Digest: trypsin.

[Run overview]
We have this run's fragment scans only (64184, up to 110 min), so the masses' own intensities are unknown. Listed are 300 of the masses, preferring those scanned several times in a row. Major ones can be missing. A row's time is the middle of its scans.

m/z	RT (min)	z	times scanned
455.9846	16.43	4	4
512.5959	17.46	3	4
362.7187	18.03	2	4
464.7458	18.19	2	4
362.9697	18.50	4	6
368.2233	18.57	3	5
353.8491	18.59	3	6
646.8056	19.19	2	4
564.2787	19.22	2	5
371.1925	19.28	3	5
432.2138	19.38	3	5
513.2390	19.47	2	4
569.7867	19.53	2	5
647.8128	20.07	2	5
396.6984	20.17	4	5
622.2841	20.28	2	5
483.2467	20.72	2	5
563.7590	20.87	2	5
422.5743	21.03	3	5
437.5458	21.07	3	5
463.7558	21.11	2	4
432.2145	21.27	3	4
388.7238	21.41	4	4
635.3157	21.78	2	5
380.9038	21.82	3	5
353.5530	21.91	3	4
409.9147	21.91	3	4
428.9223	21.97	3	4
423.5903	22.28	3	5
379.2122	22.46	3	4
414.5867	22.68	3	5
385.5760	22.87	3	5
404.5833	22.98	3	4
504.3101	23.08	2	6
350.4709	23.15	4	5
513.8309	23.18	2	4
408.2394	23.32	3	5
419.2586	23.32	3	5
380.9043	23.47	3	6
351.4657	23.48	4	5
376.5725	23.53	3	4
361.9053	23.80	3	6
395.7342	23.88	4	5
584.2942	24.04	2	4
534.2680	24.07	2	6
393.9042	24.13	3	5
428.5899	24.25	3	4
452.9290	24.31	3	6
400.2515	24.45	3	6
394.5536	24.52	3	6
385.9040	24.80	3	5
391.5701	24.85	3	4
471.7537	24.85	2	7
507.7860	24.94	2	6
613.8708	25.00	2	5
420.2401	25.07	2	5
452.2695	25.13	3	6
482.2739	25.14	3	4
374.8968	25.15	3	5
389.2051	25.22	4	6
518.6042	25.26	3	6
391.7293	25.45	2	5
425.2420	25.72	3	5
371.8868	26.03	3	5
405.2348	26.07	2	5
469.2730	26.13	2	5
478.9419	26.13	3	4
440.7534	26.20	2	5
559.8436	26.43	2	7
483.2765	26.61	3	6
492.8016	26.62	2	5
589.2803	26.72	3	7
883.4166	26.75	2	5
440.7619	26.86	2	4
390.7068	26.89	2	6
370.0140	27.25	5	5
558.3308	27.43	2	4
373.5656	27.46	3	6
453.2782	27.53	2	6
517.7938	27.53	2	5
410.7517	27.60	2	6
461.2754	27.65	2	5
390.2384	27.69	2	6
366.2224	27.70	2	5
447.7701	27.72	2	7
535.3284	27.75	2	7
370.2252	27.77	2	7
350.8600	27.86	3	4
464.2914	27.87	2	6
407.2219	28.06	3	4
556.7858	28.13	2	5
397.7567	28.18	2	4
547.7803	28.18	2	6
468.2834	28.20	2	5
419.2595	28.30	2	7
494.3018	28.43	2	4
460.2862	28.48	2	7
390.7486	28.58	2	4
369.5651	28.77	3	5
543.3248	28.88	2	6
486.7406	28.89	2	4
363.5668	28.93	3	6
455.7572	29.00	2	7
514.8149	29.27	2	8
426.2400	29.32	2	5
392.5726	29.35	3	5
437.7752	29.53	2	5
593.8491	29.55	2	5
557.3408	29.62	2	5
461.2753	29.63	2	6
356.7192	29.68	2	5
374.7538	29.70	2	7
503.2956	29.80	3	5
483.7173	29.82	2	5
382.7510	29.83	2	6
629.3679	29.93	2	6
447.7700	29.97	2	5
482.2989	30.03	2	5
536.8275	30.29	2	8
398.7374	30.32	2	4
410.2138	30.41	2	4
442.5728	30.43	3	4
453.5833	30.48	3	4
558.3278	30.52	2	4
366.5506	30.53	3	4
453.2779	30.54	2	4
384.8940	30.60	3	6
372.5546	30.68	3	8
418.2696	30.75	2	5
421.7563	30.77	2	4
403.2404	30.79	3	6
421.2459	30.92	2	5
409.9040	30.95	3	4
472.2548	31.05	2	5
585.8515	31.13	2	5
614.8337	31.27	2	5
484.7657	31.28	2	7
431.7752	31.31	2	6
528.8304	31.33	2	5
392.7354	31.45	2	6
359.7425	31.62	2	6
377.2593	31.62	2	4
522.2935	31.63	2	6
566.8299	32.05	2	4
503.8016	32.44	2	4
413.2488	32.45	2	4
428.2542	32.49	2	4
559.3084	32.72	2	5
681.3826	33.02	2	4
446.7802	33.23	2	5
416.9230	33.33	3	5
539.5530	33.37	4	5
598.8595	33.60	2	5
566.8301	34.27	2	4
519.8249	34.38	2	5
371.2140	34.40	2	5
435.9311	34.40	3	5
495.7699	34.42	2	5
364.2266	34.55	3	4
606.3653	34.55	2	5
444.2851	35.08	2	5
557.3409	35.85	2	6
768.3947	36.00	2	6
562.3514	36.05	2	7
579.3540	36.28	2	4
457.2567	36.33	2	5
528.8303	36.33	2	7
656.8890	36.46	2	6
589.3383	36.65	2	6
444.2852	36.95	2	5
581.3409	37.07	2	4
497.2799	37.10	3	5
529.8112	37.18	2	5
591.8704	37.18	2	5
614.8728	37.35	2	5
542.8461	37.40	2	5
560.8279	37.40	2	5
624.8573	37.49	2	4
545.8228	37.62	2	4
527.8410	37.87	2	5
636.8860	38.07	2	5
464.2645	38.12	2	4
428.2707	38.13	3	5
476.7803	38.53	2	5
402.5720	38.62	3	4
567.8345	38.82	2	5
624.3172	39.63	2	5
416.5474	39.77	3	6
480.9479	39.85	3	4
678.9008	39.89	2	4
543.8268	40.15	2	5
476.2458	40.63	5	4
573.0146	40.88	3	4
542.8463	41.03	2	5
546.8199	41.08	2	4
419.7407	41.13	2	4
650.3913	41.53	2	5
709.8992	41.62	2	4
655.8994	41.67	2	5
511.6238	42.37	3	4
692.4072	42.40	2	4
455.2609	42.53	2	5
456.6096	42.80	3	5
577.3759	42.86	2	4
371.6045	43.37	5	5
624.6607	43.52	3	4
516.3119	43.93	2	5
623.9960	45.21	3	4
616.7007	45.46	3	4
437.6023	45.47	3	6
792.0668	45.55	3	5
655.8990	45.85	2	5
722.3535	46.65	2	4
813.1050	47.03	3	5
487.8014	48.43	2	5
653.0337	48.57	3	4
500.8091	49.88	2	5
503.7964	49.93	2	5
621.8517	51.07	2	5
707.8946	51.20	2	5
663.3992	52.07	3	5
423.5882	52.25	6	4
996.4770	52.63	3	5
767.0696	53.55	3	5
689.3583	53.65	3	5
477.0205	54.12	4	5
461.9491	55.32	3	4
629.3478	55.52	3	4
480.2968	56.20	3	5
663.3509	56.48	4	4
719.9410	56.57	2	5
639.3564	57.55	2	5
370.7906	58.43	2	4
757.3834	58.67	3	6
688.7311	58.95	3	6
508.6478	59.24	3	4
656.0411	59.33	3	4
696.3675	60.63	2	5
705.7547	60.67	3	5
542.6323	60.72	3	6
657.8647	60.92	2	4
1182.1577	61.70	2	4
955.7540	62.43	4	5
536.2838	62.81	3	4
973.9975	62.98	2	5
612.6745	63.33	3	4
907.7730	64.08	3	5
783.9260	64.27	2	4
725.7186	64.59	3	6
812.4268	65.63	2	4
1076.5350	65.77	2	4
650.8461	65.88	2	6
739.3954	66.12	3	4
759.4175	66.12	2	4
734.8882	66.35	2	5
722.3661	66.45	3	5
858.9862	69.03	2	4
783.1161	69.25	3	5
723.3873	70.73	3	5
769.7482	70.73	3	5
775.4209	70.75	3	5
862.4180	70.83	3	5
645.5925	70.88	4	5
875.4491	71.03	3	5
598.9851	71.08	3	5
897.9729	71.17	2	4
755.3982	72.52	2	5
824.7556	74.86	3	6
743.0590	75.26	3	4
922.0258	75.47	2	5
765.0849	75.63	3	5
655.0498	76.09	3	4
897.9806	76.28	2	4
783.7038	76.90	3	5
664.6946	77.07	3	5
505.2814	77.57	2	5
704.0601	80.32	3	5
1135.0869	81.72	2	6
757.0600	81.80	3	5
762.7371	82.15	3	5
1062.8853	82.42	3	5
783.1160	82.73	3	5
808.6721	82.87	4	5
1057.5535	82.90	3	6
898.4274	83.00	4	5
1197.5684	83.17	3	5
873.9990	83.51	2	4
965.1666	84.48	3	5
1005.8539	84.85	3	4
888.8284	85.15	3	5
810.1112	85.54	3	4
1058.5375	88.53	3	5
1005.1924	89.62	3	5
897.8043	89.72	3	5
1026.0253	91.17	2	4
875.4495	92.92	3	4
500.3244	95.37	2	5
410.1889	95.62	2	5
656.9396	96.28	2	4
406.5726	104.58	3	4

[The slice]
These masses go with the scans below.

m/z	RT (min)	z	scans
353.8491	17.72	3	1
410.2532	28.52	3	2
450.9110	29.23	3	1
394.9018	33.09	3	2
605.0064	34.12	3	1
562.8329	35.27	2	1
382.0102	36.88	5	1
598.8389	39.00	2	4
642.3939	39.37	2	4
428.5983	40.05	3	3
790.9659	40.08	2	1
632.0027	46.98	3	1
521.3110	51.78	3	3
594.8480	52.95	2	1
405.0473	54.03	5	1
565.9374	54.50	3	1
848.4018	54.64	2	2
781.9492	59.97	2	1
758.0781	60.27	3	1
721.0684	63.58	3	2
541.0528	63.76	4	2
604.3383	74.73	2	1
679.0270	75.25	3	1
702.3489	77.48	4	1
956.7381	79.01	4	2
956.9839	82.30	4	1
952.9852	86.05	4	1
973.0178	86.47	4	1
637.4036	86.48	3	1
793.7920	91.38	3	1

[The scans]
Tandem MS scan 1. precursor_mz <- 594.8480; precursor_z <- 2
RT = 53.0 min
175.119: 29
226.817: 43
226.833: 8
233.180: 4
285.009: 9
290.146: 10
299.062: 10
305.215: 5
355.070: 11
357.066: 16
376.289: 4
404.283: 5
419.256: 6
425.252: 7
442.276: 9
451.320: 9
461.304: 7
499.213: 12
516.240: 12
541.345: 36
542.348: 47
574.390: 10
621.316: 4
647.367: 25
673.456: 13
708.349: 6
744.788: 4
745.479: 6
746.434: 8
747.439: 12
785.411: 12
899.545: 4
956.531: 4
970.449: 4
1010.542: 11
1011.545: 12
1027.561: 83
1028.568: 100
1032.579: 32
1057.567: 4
Leading candidate: [TMTpro]-VGLVPEDR
Probability correct: 0.99
Interpreted peaks: y1 (175.12), y2 (290.15), tag ion (305.22), a1 (376.29), b1 (404.28), b2 (461.30), y4-NH3 (499.21), y4 (516.24), b3 (574.39), b4 (673.46), y7 (785.41), b6 (899.55)

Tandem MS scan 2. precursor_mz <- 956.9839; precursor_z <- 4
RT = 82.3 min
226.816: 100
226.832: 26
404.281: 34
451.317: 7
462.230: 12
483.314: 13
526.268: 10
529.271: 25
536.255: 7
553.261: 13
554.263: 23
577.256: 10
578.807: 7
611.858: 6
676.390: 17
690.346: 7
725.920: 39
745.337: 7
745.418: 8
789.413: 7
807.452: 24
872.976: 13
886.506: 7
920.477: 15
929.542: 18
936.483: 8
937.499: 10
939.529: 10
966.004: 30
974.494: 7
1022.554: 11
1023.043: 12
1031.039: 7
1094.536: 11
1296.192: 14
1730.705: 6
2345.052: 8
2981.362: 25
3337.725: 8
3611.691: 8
Leading candidate: [TMTpro]-DIK[TMTpro]EQEVYMGEIPLM[Oxidation]TDNGTFVIN[Deamidated]GTER
Probability correct: 0.90
Next best: [TMTpro]-DIK[TMTpro]EQEVYMGEIP[Oxidation]LMTDNGTFVIN[Deamidated]GTER (0.05)
Too few site-determining ions to place the modification firmly.
Interpreted peaks (best match): y4 (462.23), b3++ (483.31), y5 (577.26), b5++ (611.86), b6++ (676.39), y6 (690.35), b7++ (725.92), y7 (789.41), b8++ (807.45), b9++ (872.98), y8 (936.48), b11++ (966.00), b12++ (1022.55), y10 (1094.54)

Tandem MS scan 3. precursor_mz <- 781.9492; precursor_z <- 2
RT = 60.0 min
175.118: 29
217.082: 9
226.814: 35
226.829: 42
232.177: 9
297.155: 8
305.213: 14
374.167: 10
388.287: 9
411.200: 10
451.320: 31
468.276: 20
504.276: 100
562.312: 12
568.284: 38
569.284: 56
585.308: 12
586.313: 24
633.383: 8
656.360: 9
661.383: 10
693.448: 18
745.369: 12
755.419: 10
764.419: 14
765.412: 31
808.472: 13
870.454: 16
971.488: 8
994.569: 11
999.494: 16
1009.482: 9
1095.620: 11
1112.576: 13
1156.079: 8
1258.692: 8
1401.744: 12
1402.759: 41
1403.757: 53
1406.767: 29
Leading candidate: [TMTpro]-YTSVDQ[Deamidated]LK[TMTpro]
Probability correct: 0.99
Interpreted peaks: tag ion (305.21), y1 (451.32), b1 (468.28), b3 (656.36), y3 (693.45), b4 (755.42), y4 (808.47), b5 (870.45), y6 (994.57), b6 (999.49), y7 (1095.62), b7 (1112.58)

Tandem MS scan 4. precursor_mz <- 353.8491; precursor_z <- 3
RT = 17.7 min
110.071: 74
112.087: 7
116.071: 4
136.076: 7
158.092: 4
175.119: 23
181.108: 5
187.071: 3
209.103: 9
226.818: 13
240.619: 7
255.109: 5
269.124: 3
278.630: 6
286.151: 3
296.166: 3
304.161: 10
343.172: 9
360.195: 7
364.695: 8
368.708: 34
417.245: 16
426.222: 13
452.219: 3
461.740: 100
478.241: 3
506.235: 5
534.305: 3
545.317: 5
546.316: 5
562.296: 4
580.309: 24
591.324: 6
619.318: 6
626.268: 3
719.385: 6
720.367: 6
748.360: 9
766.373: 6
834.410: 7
Leading candidate: HADRYIER
Probability correct: 0.99
Interpreted peaks: immonium H (110.07), immonium R-NH3 (112.09), immonium Y (136.08), y1-NH3 (158.09), y1 (175.12), a2 (181.11), internal AD (187.07), b2 (209.10), b4++ (240.62), y2-H2O (286.15), y2 (304.16), internal ADR (343.17), y5-NH3++ (360.20), y5++ (368.71), y3 (417.25), y6++ (426.22), y7++ (461.74), internal ADRY (506.24), y4-H2O (562.30), y4 (580.31), b5-NH3 (626.27), y5-NH3 (719.39), y6-NH3 (834.41)

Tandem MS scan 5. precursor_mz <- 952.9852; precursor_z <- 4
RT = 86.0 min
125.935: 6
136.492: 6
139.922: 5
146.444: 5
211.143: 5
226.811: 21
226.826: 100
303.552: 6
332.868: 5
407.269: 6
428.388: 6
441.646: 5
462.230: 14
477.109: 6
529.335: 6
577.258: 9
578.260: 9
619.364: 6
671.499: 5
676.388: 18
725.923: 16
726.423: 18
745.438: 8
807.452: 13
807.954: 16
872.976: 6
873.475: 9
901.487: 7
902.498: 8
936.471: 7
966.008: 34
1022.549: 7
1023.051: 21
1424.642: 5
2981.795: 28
Relative to scan 2, the neutral mass is about 15.99 Da lighter. The peaks in common include that scan's b7++, b8++, b9++, b11++, b12++, y4, y5 and y8.
Leading candidate: [TMTpro]-DIK[TMTpro]EQEVYMGEIPLMTDNGTFVIN[Deamidated]GTER
Probability correct: 0.90
Interpreted peaks: y4 (462.23), y5 (577.26), b6++ (676.39), b7++ (725.92), b7++ M+1 (726.42), b8++ (807.45), b8++ M+1 (807.95), b9++ (872.98), b9++ M+1 (873.48), b10++ (901.49), y8 (936.47), b11++ (966.01), b12++ (1022.55)

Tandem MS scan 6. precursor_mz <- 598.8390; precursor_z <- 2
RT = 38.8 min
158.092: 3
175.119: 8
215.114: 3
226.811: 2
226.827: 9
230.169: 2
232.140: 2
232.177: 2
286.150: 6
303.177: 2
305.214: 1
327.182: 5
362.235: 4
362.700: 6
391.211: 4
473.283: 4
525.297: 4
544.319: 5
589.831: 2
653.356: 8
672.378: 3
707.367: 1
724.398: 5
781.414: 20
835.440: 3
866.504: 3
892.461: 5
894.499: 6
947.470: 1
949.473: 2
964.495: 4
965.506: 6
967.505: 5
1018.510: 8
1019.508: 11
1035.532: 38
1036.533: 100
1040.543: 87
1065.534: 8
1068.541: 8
Leading candidate: [TMTpro]-GYQAGIAGR
Probability correct: 0.99
Interpreted peaks: y1-NH3 (158.09), y1 (175.12), y2-NH3 (215.11), y2 (232.14), y3-NH3 (286.15), y3 (303.18), tag ion (305.21), b1 (362.24), y5 (473.28), b2 (525.30), y6 (544.32), p-H2O++ (589.83), b3 (653.36), y7 (672.38), b4-NH3 (707.37), b4 (724.40), b5 (781.41), y8 (835.44), a6 (866.50), b6 (894.50)

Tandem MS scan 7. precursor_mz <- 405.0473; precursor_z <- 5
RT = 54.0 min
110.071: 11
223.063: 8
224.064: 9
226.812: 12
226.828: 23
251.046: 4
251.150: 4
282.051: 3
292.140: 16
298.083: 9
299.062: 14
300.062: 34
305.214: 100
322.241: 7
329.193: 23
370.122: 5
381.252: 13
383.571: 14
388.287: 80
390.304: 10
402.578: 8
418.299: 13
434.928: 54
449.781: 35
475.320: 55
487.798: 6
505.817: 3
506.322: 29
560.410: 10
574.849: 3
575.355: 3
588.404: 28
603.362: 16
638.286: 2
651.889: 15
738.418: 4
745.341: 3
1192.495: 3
Leading candidate: [TMTpro]-IGIMPGHIHK[TMTpro]PGR
Probability correct: 0.99
Interpreted peaks: immonium H (110.07), internal HI (251.15), internal PGH (292.14), tag ion (305.21), y3 (329.19), y4++ (381.25), y7+++ (383.57), a1 (390.30), y8+++ (402.58), b1 (418.30), y9+++ (434.93), y5++ (449.78), b2 (475.32), y6++ (506.32), a3 (560.41), y7++ (574.85), y7++ M+1 (575.36), b3 (588.40), y8++ (603.36), y9++ (651.89)

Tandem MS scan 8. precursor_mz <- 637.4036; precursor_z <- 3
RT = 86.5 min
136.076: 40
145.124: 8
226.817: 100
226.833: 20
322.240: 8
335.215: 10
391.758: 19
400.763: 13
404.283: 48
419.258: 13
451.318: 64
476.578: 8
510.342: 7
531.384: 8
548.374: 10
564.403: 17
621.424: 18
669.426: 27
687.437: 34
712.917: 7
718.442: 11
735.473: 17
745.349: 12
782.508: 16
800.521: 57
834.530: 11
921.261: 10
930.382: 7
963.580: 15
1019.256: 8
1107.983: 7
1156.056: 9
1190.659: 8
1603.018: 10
Leading candidate: [TMTpro]-VPVSIYLVNGIK[TMTpro]
Probability correct: 0.99
Interpreted peaks: immonium Y (136.08), b1 (404.28), y1 (451.32), y2 (564.40), y3 (621.42), b4-H2O (669.43), b4 (687.44), y4-NH3 (718.44), y4 (735.47), b5-H2O (782.51), b5 (800.52), y5 (834.53), b6 (963.58)

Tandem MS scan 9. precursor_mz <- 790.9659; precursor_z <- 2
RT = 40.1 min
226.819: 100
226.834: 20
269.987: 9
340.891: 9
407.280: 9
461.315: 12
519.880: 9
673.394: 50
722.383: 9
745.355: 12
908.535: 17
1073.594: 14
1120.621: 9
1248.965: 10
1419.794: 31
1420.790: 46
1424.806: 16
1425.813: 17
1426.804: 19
Leading candidate: [TMTpro]-RPDGTLEGK[TMTpro]
Probability correct: 0.90
Interpreted peaks: b1 (461.32), b3 (673.39), y6 (908.54), b7 (1073.59), y8 (1120.62)

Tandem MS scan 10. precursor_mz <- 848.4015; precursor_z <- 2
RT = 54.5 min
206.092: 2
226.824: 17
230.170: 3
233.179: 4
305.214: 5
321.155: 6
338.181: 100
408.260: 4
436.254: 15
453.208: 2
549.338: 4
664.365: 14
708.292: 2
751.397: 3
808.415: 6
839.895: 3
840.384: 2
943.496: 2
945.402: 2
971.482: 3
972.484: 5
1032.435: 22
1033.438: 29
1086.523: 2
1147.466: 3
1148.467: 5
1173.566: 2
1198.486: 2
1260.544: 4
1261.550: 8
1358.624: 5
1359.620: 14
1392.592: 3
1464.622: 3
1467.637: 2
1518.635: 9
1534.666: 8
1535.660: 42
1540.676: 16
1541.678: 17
Leading candidate: [TMTpro]-MLDSGYNSADYR
Probability correct: 0.99
Interpreted peaks: tag ion (305.21), y2-NH3 (321.16), y2 (338.18), a1 (408.26), b1 (436.25), y3 (453.21), b2 (549.34), b3 (664.37), y6-NH3 (708.29), b4 (751.40), b5 (808.42), p-NH3++ (839.90), y8 (945.40), b6 (971.48), y9 (1032.44), y10 (1147.47), y11 (1260.54), b10 (1358.62)

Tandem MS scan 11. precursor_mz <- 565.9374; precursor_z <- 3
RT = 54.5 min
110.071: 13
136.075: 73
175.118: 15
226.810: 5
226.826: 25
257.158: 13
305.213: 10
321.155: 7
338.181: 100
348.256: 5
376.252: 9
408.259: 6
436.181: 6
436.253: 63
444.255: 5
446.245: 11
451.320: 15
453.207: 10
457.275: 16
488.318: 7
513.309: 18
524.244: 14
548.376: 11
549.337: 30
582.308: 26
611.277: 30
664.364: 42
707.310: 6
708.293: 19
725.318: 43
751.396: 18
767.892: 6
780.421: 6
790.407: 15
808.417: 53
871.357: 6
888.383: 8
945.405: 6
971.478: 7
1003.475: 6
Same neutral mass as scan 10, at another charge and at about the same time. Shared peaks include scan 10's b2, b3, b4, b5, b6, y2, y3 and y8.
Leading candidate: [TMTpro]-MLDSGYNSADYR
Probability correct: 0.99
Interpreted peaks: immonium Y (136.08), y1 (175.12), tag ion (305.21), y2-NH3 (321.16), y2 (338.18), a1 (408.26), y3-NH3 (436.18), b1 (436.25), y3 (453.21), y4 (524.24), b2 (549.34), y5 (611.28), b3 (664.36), y6-H2O (707.31), y6-NH3 (708.29), y6 (725.32), b4 (751.40), a5 (780.42), b5-H2O (790.41), b5 (808.42), y7-NH3 (871.36), y7 (888.38), y8 (945.41), b6 (971.48)

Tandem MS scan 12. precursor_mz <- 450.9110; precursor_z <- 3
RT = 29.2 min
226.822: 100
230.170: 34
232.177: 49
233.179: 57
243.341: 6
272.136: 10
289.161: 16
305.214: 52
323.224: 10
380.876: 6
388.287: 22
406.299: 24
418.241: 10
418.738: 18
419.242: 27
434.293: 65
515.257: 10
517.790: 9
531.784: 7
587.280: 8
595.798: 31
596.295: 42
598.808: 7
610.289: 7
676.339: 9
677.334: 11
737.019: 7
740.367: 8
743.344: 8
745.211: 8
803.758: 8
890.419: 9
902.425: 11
Leading candidate: [TMTpro]-RFGGNPENR
Probability correct: 0.80
Next best: other (0.20)
Interpreted peaks: y2-NH3 (272.14), y2 (289.16), tag ion (305.21), b5++ (418.74), y4 (515.26), b7++ (531.78), y7 (743.34), y8 (890.42)

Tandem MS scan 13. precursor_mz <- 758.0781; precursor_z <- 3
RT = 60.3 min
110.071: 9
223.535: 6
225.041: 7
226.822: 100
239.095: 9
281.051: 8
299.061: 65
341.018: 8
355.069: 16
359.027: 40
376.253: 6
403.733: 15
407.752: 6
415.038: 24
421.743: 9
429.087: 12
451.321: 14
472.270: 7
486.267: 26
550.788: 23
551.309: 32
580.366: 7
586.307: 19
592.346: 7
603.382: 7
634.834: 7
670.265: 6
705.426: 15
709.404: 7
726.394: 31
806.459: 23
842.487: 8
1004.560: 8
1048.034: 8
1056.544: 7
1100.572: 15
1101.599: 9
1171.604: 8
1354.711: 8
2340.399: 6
Leading candidate: [TMTpro]-WTLHEEAPPTPEEK[TMTpro]
Probability correct: 0.99
Interpreted peaks: immonium H (110.07), y4++ (403.73), b4++ (421.74), y1 (451.32), b5++ (486.27), b6++ (550.79), y7++ (551.31), y2 (580.37), b7++ (586.31), b2 (592.35), b8++ (634.83), b3 (705.43), y3 (709.40), y4 (806.46), b4 (842.49), y6 (1004.56), b6 (1100.57), b7 (1171.60)

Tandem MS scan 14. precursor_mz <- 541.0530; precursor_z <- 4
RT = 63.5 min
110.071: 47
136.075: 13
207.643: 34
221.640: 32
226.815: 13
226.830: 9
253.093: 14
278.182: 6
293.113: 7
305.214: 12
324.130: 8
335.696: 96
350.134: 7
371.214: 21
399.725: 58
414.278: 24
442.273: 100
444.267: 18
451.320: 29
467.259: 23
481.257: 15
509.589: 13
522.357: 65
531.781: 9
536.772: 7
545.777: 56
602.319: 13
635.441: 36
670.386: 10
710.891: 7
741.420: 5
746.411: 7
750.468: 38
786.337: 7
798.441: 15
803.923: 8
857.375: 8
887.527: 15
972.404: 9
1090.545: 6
Leading candidate: [TMTpro]-HLDAGYELAHDIAK[TMTpro]
Probability correct: 0.99
Interpreted peaks: immonium H (110.07), immonium Y (136.08), b1++ (221.64), internal HD (253.09), b2++ (278.18), internal YE (293.11), tag ion (305.21), internal AHD (324.13), b3++ (335.70), internal GYE (350.13), b4++ (371.21), b5++ (399.73), a1 (414.28), b1 (442.27), y5++ (444.27), y1 (451.32), b6++ (481.26), b11+++ (509.59), y2 (522.36), b7-H2O++ (536.77), b7++ (545.78), b8++ (602.32), y3 (635.44), b3 (670.39), y10++ (710.89), b4 (741.42), y11++ (746.41), y4 (750.47), b5 (798.44), y12++ (803.92), y5 (887.53), b7 (1090.55)

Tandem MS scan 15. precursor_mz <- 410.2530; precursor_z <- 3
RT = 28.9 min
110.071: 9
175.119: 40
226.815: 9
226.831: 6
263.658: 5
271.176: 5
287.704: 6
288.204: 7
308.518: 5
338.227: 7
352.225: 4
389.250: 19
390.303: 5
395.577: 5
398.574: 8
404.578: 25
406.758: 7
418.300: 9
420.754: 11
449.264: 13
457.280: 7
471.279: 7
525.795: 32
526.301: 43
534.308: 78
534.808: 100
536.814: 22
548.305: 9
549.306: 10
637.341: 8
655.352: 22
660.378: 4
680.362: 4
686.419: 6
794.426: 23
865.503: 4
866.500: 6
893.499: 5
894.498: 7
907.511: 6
Leading candidate: [TMTpro]-IREHTLR
Probability correct: 0.99
Interpreted peaks: immonium H (110.07), y1 (175.12), y4++ (263.66), y2-NH3 (271.18), b2++ (287.70), y2 (288.20), b3++ (352.23), y3 (389.25), a1 (390.30), p-NH3+++ (404.58), b1 (418.30), b4++ (420.75), b5++ (471.28), y5-H2O (637.34), y5 (655.35), b3-NH3 (686.42), y6-NH3 (794.43)

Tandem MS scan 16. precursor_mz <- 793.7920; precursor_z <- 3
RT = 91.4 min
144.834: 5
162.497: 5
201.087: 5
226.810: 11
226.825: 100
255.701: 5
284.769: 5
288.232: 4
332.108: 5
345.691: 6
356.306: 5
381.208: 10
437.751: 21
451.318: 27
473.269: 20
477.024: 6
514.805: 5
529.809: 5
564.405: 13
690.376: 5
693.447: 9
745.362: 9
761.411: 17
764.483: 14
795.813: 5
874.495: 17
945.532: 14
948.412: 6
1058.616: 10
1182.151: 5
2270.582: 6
Leading candidate: [TMTpro]-QQEALALSDELIAELK[TMTpro]
Probability correct: 0.99
Interpreted peaks: internal SDE (332.11), y1 (451.32), y2 (564.41), b3 (690.38), y3 (693.45), b4 (761.41), y4 (764.48), b5 (874.50), b6 (945.53), b7 (1058.62)

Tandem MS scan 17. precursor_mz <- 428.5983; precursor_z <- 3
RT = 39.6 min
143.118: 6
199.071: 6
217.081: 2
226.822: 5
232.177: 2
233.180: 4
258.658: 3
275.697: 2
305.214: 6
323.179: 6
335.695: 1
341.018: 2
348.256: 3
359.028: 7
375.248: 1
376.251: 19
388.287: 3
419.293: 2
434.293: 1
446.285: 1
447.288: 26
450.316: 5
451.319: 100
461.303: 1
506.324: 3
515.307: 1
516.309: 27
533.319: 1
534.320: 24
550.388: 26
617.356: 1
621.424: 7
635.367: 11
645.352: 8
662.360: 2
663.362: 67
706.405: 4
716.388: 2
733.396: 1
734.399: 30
Leading candidate: [TMTpro]-AASEAVK[TMTpro]
Probability correct: 0.99
Interpreted peaks: internal SE-H2O (199.07), internal SE (217.08), y2++ (275.70), tag ion (305.21), a1 (348.26), b1 (376.25), a2 (419.29), y1-NH3 (434.29), b2 (447.29), y1 (451.32), a3 (506.32), b3-H2O (516.31), b3 (534.32), y2 (550.39), y3 (621.42), a4 (635.37), b4-H2O (645.35), b4 (663.36), a5 (706.41), b5-H2O (716.39), b5 (734.40)

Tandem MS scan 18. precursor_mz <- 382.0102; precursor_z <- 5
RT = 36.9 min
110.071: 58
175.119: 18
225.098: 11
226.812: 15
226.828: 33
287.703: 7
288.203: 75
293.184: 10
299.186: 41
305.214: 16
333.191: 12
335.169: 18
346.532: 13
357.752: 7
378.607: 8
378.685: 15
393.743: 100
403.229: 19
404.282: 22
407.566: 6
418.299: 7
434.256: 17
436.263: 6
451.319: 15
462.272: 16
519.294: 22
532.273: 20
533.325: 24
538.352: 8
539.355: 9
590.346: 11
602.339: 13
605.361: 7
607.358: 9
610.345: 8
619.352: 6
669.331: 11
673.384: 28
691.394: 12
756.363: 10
Leading candidate: [TMTpro]-LRPDHNLSHEDIR
Probability correct: 0.99
Interpreted peaks: immonium H (110.07), y1 (175.12), internal SH (225.10), b2++ (287.70), y2 (288.20), tag ion (305.21), y5++ (335.17), b6+++ (346.53), p-NH3^5 (378.61), y6++ (378.69), b4++ (393.74), y3 (403.23), b1 (418.30), b5++ (462.27), b6++ (519.29), y4 (532.27), b8-H2O++ (610.35), b8++ (619.35), y5 (669.33), y6 (756.36)

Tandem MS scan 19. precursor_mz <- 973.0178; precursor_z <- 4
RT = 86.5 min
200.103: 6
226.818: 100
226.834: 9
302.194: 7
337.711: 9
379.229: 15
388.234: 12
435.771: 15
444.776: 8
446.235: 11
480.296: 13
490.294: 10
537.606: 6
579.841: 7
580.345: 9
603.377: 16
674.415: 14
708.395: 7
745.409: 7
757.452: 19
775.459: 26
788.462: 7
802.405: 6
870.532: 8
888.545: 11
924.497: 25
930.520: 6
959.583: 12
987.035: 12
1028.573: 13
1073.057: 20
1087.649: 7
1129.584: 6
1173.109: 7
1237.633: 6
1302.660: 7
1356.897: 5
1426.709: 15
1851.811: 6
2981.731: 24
Leading candidate: [TMTpro]-NALATIAQAQEESLGDNK[TMTpro]PADDLLNLEGVDR
Probability correct: 0.99
Interpreted peaks: internal AQ (200.10), y4 (446.24), b2 (490.29), b3 (603.38), b4 (674.42), b5-H2O (757.45), b5 (775.46), y7 (802.41), b6-H2O (870.53), b6 (888.55), b7 (959.58), y15++ (987.04), y9 (1028.57), y17++ (1073.06), b8 (1087.65), y19++ (1173.11), y20++ (1237.63), y13 (1426.71)

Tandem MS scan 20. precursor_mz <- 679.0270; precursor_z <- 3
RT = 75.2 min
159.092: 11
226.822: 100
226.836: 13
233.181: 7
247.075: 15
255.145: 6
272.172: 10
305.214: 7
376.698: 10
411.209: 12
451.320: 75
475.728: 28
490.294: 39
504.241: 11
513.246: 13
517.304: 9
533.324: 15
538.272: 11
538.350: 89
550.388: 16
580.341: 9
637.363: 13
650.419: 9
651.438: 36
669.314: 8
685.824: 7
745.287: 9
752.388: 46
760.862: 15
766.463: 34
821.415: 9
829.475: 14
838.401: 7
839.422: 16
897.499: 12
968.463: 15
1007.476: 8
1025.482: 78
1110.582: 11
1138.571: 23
Leading candidate: [TMTpro]-GQFDSEGLMDLSK[TMTpro]
Probability correct: 0.99
Interpreted peaks: internal MD (247.08), tag ion (305.21), y1 (451.32), b2 (490.29), y2 (538.35), b3 (637.36), y3 (651.44), b4 (752.39), y4 (766.46), b5-H2O (821.42), b5 (839.42), y5 (897.50), b6 (968.46), b7-H2O (1007.48), b7 (1025.48), b8 (1138.57)

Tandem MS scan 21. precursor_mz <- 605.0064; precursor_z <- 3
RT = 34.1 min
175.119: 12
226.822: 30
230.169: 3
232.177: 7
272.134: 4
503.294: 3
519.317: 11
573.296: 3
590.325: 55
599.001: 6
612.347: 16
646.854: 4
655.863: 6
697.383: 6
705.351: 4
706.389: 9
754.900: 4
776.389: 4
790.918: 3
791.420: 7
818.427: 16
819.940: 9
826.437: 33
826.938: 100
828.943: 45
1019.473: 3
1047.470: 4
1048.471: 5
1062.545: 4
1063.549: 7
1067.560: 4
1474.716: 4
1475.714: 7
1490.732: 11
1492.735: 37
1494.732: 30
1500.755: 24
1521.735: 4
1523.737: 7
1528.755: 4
Leading candidate: [TMTpro]-GK[TMTpro]ENADSTLNR
Probability correct: 0.99
Interpreted peaks: y1 (175.12), y2-NH3 (272.13), y4 (503.29), b4++ (519.32), y5-NH3 (573.30), y5 (590.33), p-H2O+++ (599.00), b6++ (612.35), b7-H2O++ (646.85), b7++ (655.86), b8-H2O++ (697.38), y6 (705.35), b8++ (706.39), y7 (776.39), y9 (1019.47)

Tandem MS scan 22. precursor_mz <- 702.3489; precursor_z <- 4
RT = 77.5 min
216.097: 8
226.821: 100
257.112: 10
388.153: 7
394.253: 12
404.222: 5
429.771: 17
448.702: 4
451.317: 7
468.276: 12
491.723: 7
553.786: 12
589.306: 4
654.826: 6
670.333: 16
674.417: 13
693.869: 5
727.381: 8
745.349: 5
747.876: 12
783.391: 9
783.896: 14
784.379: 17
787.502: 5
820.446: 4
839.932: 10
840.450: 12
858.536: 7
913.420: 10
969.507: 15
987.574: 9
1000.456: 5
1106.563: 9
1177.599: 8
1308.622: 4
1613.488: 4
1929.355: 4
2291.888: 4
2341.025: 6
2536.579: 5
Leading candidate: [TMTpro]-YSDNESQLASVMAHEISHVTQR
Probability correct: 0.99
Interpreted peaks: y3 (404.22), b1 (468.28), y9++ (553.79), y10++ (589.31), y11++ (654.83), b3 (670.33), y6 (727.38), y13++ (747.88), y14++ (783.39), y14++ M+1 (783.90), b4 (784.38), y15++ (839.93), b5 (913.42), y8 (969.51), b6 (1000.46), y9 (1106.56), y10 (1177.60), y11 (1308.62)

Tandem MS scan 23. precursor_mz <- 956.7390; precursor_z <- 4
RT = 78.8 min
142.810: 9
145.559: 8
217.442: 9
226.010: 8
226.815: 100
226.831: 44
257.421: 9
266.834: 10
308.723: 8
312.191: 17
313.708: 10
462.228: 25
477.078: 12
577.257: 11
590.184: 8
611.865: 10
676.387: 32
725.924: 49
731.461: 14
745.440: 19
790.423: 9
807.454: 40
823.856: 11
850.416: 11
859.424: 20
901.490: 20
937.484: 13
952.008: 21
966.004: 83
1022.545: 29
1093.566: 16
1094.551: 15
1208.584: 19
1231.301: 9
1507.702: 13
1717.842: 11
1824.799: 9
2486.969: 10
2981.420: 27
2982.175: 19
Relative to scan 2, this peptide measures about 0.98 Da lighter. Recurring here: scan 2's b5++, b6++, b7++, b8++, b11++, b12++ and y4. Moved by the same mass: that scan's y10 to 1093.57.
Leading candidate: [TMTpro]-DIK[TMTpro]EQEVYMGEIPLM[Oxidation]TDNGTFVINGTER
Probability correct: 0.90
Interpreted peaks: y4 (462.23), b5++ (611.87), b6++ (676.39), b7++ (725.92), b8++ (807.45), b10++ (901.49), b11++ (966.00), b12++ (1022.55), y10 (1093.57)

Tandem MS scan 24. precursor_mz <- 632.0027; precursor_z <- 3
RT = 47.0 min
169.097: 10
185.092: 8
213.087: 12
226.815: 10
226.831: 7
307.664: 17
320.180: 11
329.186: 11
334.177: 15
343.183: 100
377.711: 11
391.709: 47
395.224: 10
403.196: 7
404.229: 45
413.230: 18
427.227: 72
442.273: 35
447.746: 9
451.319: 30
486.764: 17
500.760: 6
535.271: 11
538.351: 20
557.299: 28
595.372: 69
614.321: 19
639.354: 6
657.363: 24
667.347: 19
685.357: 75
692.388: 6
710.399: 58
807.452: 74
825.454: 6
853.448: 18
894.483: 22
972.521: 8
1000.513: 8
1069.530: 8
Leading candidate: [TMTpro]-HN[Deamidated]GAPAFSPDGSK[TMTpro]
Probability correct: 0.99
Interpreted peaks: internal AP (169.10), internal SP (185.09), internal PD (213.09), b3++ (307.66), b4-H2O++ (334.18), b4++ (343.18), b5++ (391.71), y5-H2O++ (395.22), internal PAFS (403.20), y5++ (404.23), b6++ (427.23), b1 (442.27), y6++ (447.75), y1 (451.32), b7++ (500.76), b8-H2O++ (535.27), y2 (538.35), b2 (557.30), y3 (595.37), b3 (614.32), a4 (657.36), b4-H2O (667.35), b4 (685.36), y4-H2O (692.39), y4 (710.40), y5 (807.45), a6 (825.45), b6 (853.45), y6 (894.48), a7 (972.52), b7 (1000.51), b8-H2O (1069.53)

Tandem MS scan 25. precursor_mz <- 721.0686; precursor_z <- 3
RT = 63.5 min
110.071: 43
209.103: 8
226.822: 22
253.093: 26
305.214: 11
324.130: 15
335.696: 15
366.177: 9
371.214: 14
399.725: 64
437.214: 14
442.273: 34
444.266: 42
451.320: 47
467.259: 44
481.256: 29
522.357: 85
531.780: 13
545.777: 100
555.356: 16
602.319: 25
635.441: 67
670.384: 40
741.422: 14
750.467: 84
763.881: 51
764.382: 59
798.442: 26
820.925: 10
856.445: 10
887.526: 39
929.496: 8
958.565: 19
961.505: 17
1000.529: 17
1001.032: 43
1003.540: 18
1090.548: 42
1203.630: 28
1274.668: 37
The same neutral mass as scan 14, at another charge and at about the same time. Recurring here: scan 14's b7++, b8++, y1, y2, y3, y4, y5 and y5++.
Leading candidate: [TMTpro]-HLDAGYELAHDIAK[TMTpro]
Probability correct: 0.99
Interpreted peaks: immonium H (110.07), internal AH (209.10), internal HD (253.09), tag ion (305.21), internal AHD (324.13), b3++ (335.70), internal HDI (366.18), b4++ (371.21), b5++ (399.73), internal LAHD (437.21), b1 (442.27), y5++ (444.27), y1 (451.32), b6++ (481.26), y2 (522.36), b7++ (545.78), b2 (555.36), b8++ (602.32), y3 (635.44), b3 (670.38), b4 (741.42), y4 (750.47), b11++ (763.88), b11++ M+1 (764.38), b5 (798.44), y5 (887.53), y6 (958.57), b6 (961.51), b7 (1090.55), b8 (1203.63), b9 (1274.67)

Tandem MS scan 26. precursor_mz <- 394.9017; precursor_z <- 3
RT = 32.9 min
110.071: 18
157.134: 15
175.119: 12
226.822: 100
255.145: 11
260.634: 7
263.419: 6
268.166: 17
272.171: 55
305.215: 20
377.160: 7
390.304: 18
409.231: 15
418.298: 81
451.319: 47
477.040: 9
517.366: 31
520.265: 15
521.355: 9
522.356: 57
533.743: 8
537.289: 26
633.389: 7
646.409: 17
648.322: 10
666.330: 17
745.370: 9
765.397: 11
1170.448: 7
Leading candidate: [TMTpro]-LVQ[Deamidated]QHPR
Probability correct: 0.99
Interpreted peaks: immonium H (110.07), y1 (175.12), y2-NH3 (255.15), y4-NH3++ (260.63), y2 (272.17), tag ion (305.22), a1 (390.30), y3 (409.23), b1 (418.30), b2 (517.37), y4-NH3 (520.27), y4 (537.29), b3 (646.41), y5 (666.33), y6 (765.40)

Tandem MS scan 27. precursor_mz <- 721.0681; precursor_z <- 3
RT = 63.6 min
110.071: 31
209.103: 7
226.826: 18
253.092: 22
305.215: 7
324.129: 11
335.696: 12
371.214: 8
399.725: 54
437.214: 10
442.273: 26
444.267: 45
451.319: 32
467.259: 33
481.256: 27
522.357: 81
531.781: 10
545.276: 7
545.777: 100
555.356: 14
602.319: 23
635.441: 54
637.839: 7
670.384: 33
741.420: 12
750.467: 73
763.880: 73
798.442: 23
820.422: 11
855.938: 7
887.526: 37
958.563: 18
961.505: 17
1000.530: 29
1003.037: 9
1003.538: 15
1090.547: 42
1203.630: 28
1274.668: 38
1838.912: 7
The same neutral mass as scan 14, in a different charge state and at about the same time. The peaks in common include scan 14's b7++, b8++, y1, y2, y3, y4, y5 and y5++.
Leading candidate: [TMTpro]-HLDAGYELAHDIAK[TMTpro]
Probability correct: 0.99
Interpreted peaks: immonium H (110.07), internal AH (209.10), internal HD (253.09), tag ion (305.22), internal AHD (324.13), b3++ (335.70), b4++ (371.21), b5++ (399.73), internal LAHD (437.21), b1 (442.27), y5++ (444.27), y1 (451.32), b6++ (481.26), y2 (522.36), b7++ (545.78), b2 (555.36), b8++ (602.32), y3 (635.44), b9++ (637.84), b3 (670.38), b4 (741.42), y4 (750.47), b11++ (763.88), b5 (798.44), b12++ (820.42), b13++ (855.94), y5 (887.53), y6 (958.56), b6 (961.51), b7 (1090.55), b8 (1203.63), b9 (1274.67)

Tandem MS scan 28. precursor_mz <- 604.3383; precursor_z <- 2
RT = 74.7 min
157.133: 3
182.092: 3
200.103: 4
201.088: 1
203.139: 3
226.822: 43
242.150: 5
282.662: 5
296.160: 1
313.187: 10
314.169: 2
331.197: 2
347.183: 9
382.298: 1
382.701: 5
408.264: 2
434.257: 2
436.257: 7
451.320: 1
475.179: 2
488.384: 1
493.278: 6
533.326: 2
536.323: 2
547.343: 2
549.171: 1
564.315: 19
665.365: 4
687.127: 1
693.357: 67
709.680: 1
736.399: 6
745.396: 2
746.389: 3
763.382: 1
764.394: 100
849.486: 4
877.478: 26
Leading candidate: [TMTpro]-MGAEAIQAL
Probability correct: 0.99
Interpreted peaks: internal QA (200.10), internal AE (201.09), y2 (203.14), internal IQ (242.15), y3-H2O (313.19), y3-NH3 (314.17), y3 (331.20), a1 (408.26), b1 (436.26), b2 (493.28), a3 (536.32), b3 (564.32), a4 (665.37), b4 (693.36), a5 (736.40), b5-H2O (746.39), b5 (764.39), a6 (849.49), b6 (877.48)

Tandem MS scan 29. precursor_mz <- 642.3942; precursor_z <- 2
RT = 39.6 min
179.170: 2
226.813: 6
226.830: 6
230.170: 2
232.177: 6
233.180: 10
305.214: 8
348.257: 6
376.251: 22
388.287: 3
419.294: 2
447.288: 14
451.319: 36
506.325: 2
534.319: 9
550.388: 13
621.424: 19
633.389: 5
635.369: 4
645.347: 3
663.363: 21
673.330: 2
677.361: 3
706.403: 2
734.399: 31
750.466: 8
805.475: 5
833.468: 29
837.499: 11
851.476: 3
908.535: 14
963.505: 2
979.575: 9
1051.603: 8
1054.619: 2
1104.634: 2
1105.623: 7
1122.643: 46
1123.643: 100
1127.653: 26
Same neutral mass as scan 17, in a different charge state and at about the same time. The peaks in common include scan 17's b1, b2, b3, b4, b5, y1, y2 and y3.
Leading candidate: [TMTpro]-AASEAVK[TMTpro]
Probability correct: 0.99
Interpreted peaks: tag ion (305.21), a1 (348.26), b1 (376.25), a2 (419.29), b2 (447.29), y1 (451.32), a3 (506.33), b3 (534.32), y2 (550.39), y3 (621.42), p-H2O++ (633.39), a4 (635.37), b4-H2O (645.35), b4 (663.36), a5 (706.40), b5 (734.40), y4 (750.47), a6 (805.48), b6 (833.47), y5 (837.50), y6 (908.54)

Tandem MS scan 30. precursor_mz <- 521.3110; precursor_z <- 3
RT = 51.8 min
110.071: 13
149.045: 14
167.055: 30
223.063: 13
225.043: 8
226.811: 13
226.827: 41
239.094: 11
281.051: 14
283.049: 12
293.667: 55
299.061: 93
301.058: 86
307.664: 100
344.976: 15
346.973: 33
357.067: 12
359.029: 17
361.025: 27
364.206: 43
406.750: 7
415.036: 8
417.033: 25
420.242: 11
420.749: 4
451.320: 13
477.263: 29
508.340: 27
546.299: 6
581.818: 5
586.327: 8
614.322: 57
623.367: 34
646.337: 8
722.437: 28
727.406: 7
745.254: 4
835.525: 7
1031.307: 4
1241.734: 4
Leading candidate: unassigned

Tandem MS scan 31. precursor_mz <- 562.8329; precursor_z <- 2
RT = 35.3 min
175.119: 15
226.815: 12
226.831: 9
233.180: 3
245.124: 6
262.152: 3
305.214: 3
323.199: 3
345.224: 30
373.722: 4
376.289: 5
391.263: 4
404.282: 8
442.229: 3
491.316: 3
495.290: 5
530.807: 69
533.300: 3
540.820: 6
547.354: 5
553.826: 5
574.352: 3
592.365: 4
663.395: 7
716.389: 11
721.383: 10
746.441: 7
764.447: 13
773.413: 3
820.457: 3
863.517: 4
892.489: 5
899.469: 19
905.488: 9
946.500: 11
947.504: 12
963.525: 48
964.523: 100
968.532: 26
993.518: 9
Leading candidate: [TMTpro]-VSTATVSR
Probability correct: 0.99
Interpreted peaks: y1 (175.12), y2-NH3 (245.12), y2 (262.15), tag ion (305.21), a1 (376.29), b1 (404.28), b2 (491.32), y5 (533.30), p-H2O++ (553.83), b3-H2O (574.35), b3 (592.37), b4 (663.40), y7 (721.38), b5-H2O (746.44), b5 (764.45), b6 (863.52)

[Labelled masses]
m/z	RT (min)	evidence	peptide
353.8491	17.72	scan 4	HADRYIER
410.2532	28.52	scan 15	[TMTpro]-IREHTLR
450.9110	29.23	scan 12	[TMTpro]-RFGGNPENR (uncertain)
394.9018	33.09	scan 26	[TMTpro]-LVQ[Deamidated]QHPR
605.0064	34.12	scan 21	[TMTpro]-GK[TMTpro]ENADSTLNR
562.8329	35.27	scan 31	[TMTpro]-VSTATVSR
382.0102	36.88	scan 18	[TMTpro]-LRPDHNLSHEDIR
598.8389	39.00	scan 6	[TMTpro]-GYQAGIAGR
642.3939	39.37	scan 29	[TMTpro]-AASEAVK[TMTpro]
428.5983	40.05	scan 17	[TMTpro]-AASEAVK[TMTpro]
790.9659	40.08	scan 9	[TMTpro]-RPDGTLEGK[TMTpro]
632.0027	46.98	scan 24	[TMTpro]-HN[Deamidated]GAPAFSPDGSK[TMTpro]
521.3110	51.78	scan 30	unknown
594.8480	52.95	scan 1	[TMTpro]-VGLVPEDR
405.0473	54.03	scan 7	[TMTpro]-IGIMPGHIHK[TMTpro]PGR
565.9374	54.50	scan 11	[TMTpro]-MLDSGYNSADYR
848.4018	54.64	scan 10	[TMTpro]-MLDSGYNSADYR
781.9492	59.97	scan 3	[TMTpro]-YTSVDQ[Deamidated]LK[TMTpro]
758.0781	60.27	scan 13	[TMTpro]-WTLHEEAPPTPEEK[TMTpro]
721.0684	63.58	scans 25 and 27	[TMTpro]-HLDAGYELAHDIAK[TMTpro]
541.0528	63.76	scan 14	[TMTpro]-HLDAGYELAHDIAK[TMTpro]
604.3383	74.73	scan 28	[TMTpro]-MGAEAIQAL
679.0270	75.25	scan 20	[TMTpro]-GQFDSEGLMDLSK[TMTpro]
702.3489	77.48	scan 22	[TMTpro]-YSDNESQLASVMAHEISHVTQR
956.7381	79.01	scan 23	[TMTpro]-DIK[TMTpro]EQEVYMGEIPLM[Oxidation]TDNGTFVINGTER
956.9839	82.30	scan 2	[TMTpro]-DIK[TMTpro]EQEVYMGEIPLM[Oxidation]TDNGTFVIN[Deamidated]GTER (site uncertain)
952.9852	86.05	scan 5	[TMTpro]-DIK[TMTpro]EQEVYMGEIPLMTDNGTFVIN[Deamidated]GTER
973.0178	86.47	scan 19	[TMTpro]-NALATIAQAQEESLGDNK[TMTpro]PADDLLNLEGVDR
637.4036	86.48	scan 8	[TMTpro]-VPVSIYLVNGIK[TMTpro]
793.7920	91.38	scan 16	[TMTpro]-QQEALALSDELIAELK[TMTpro]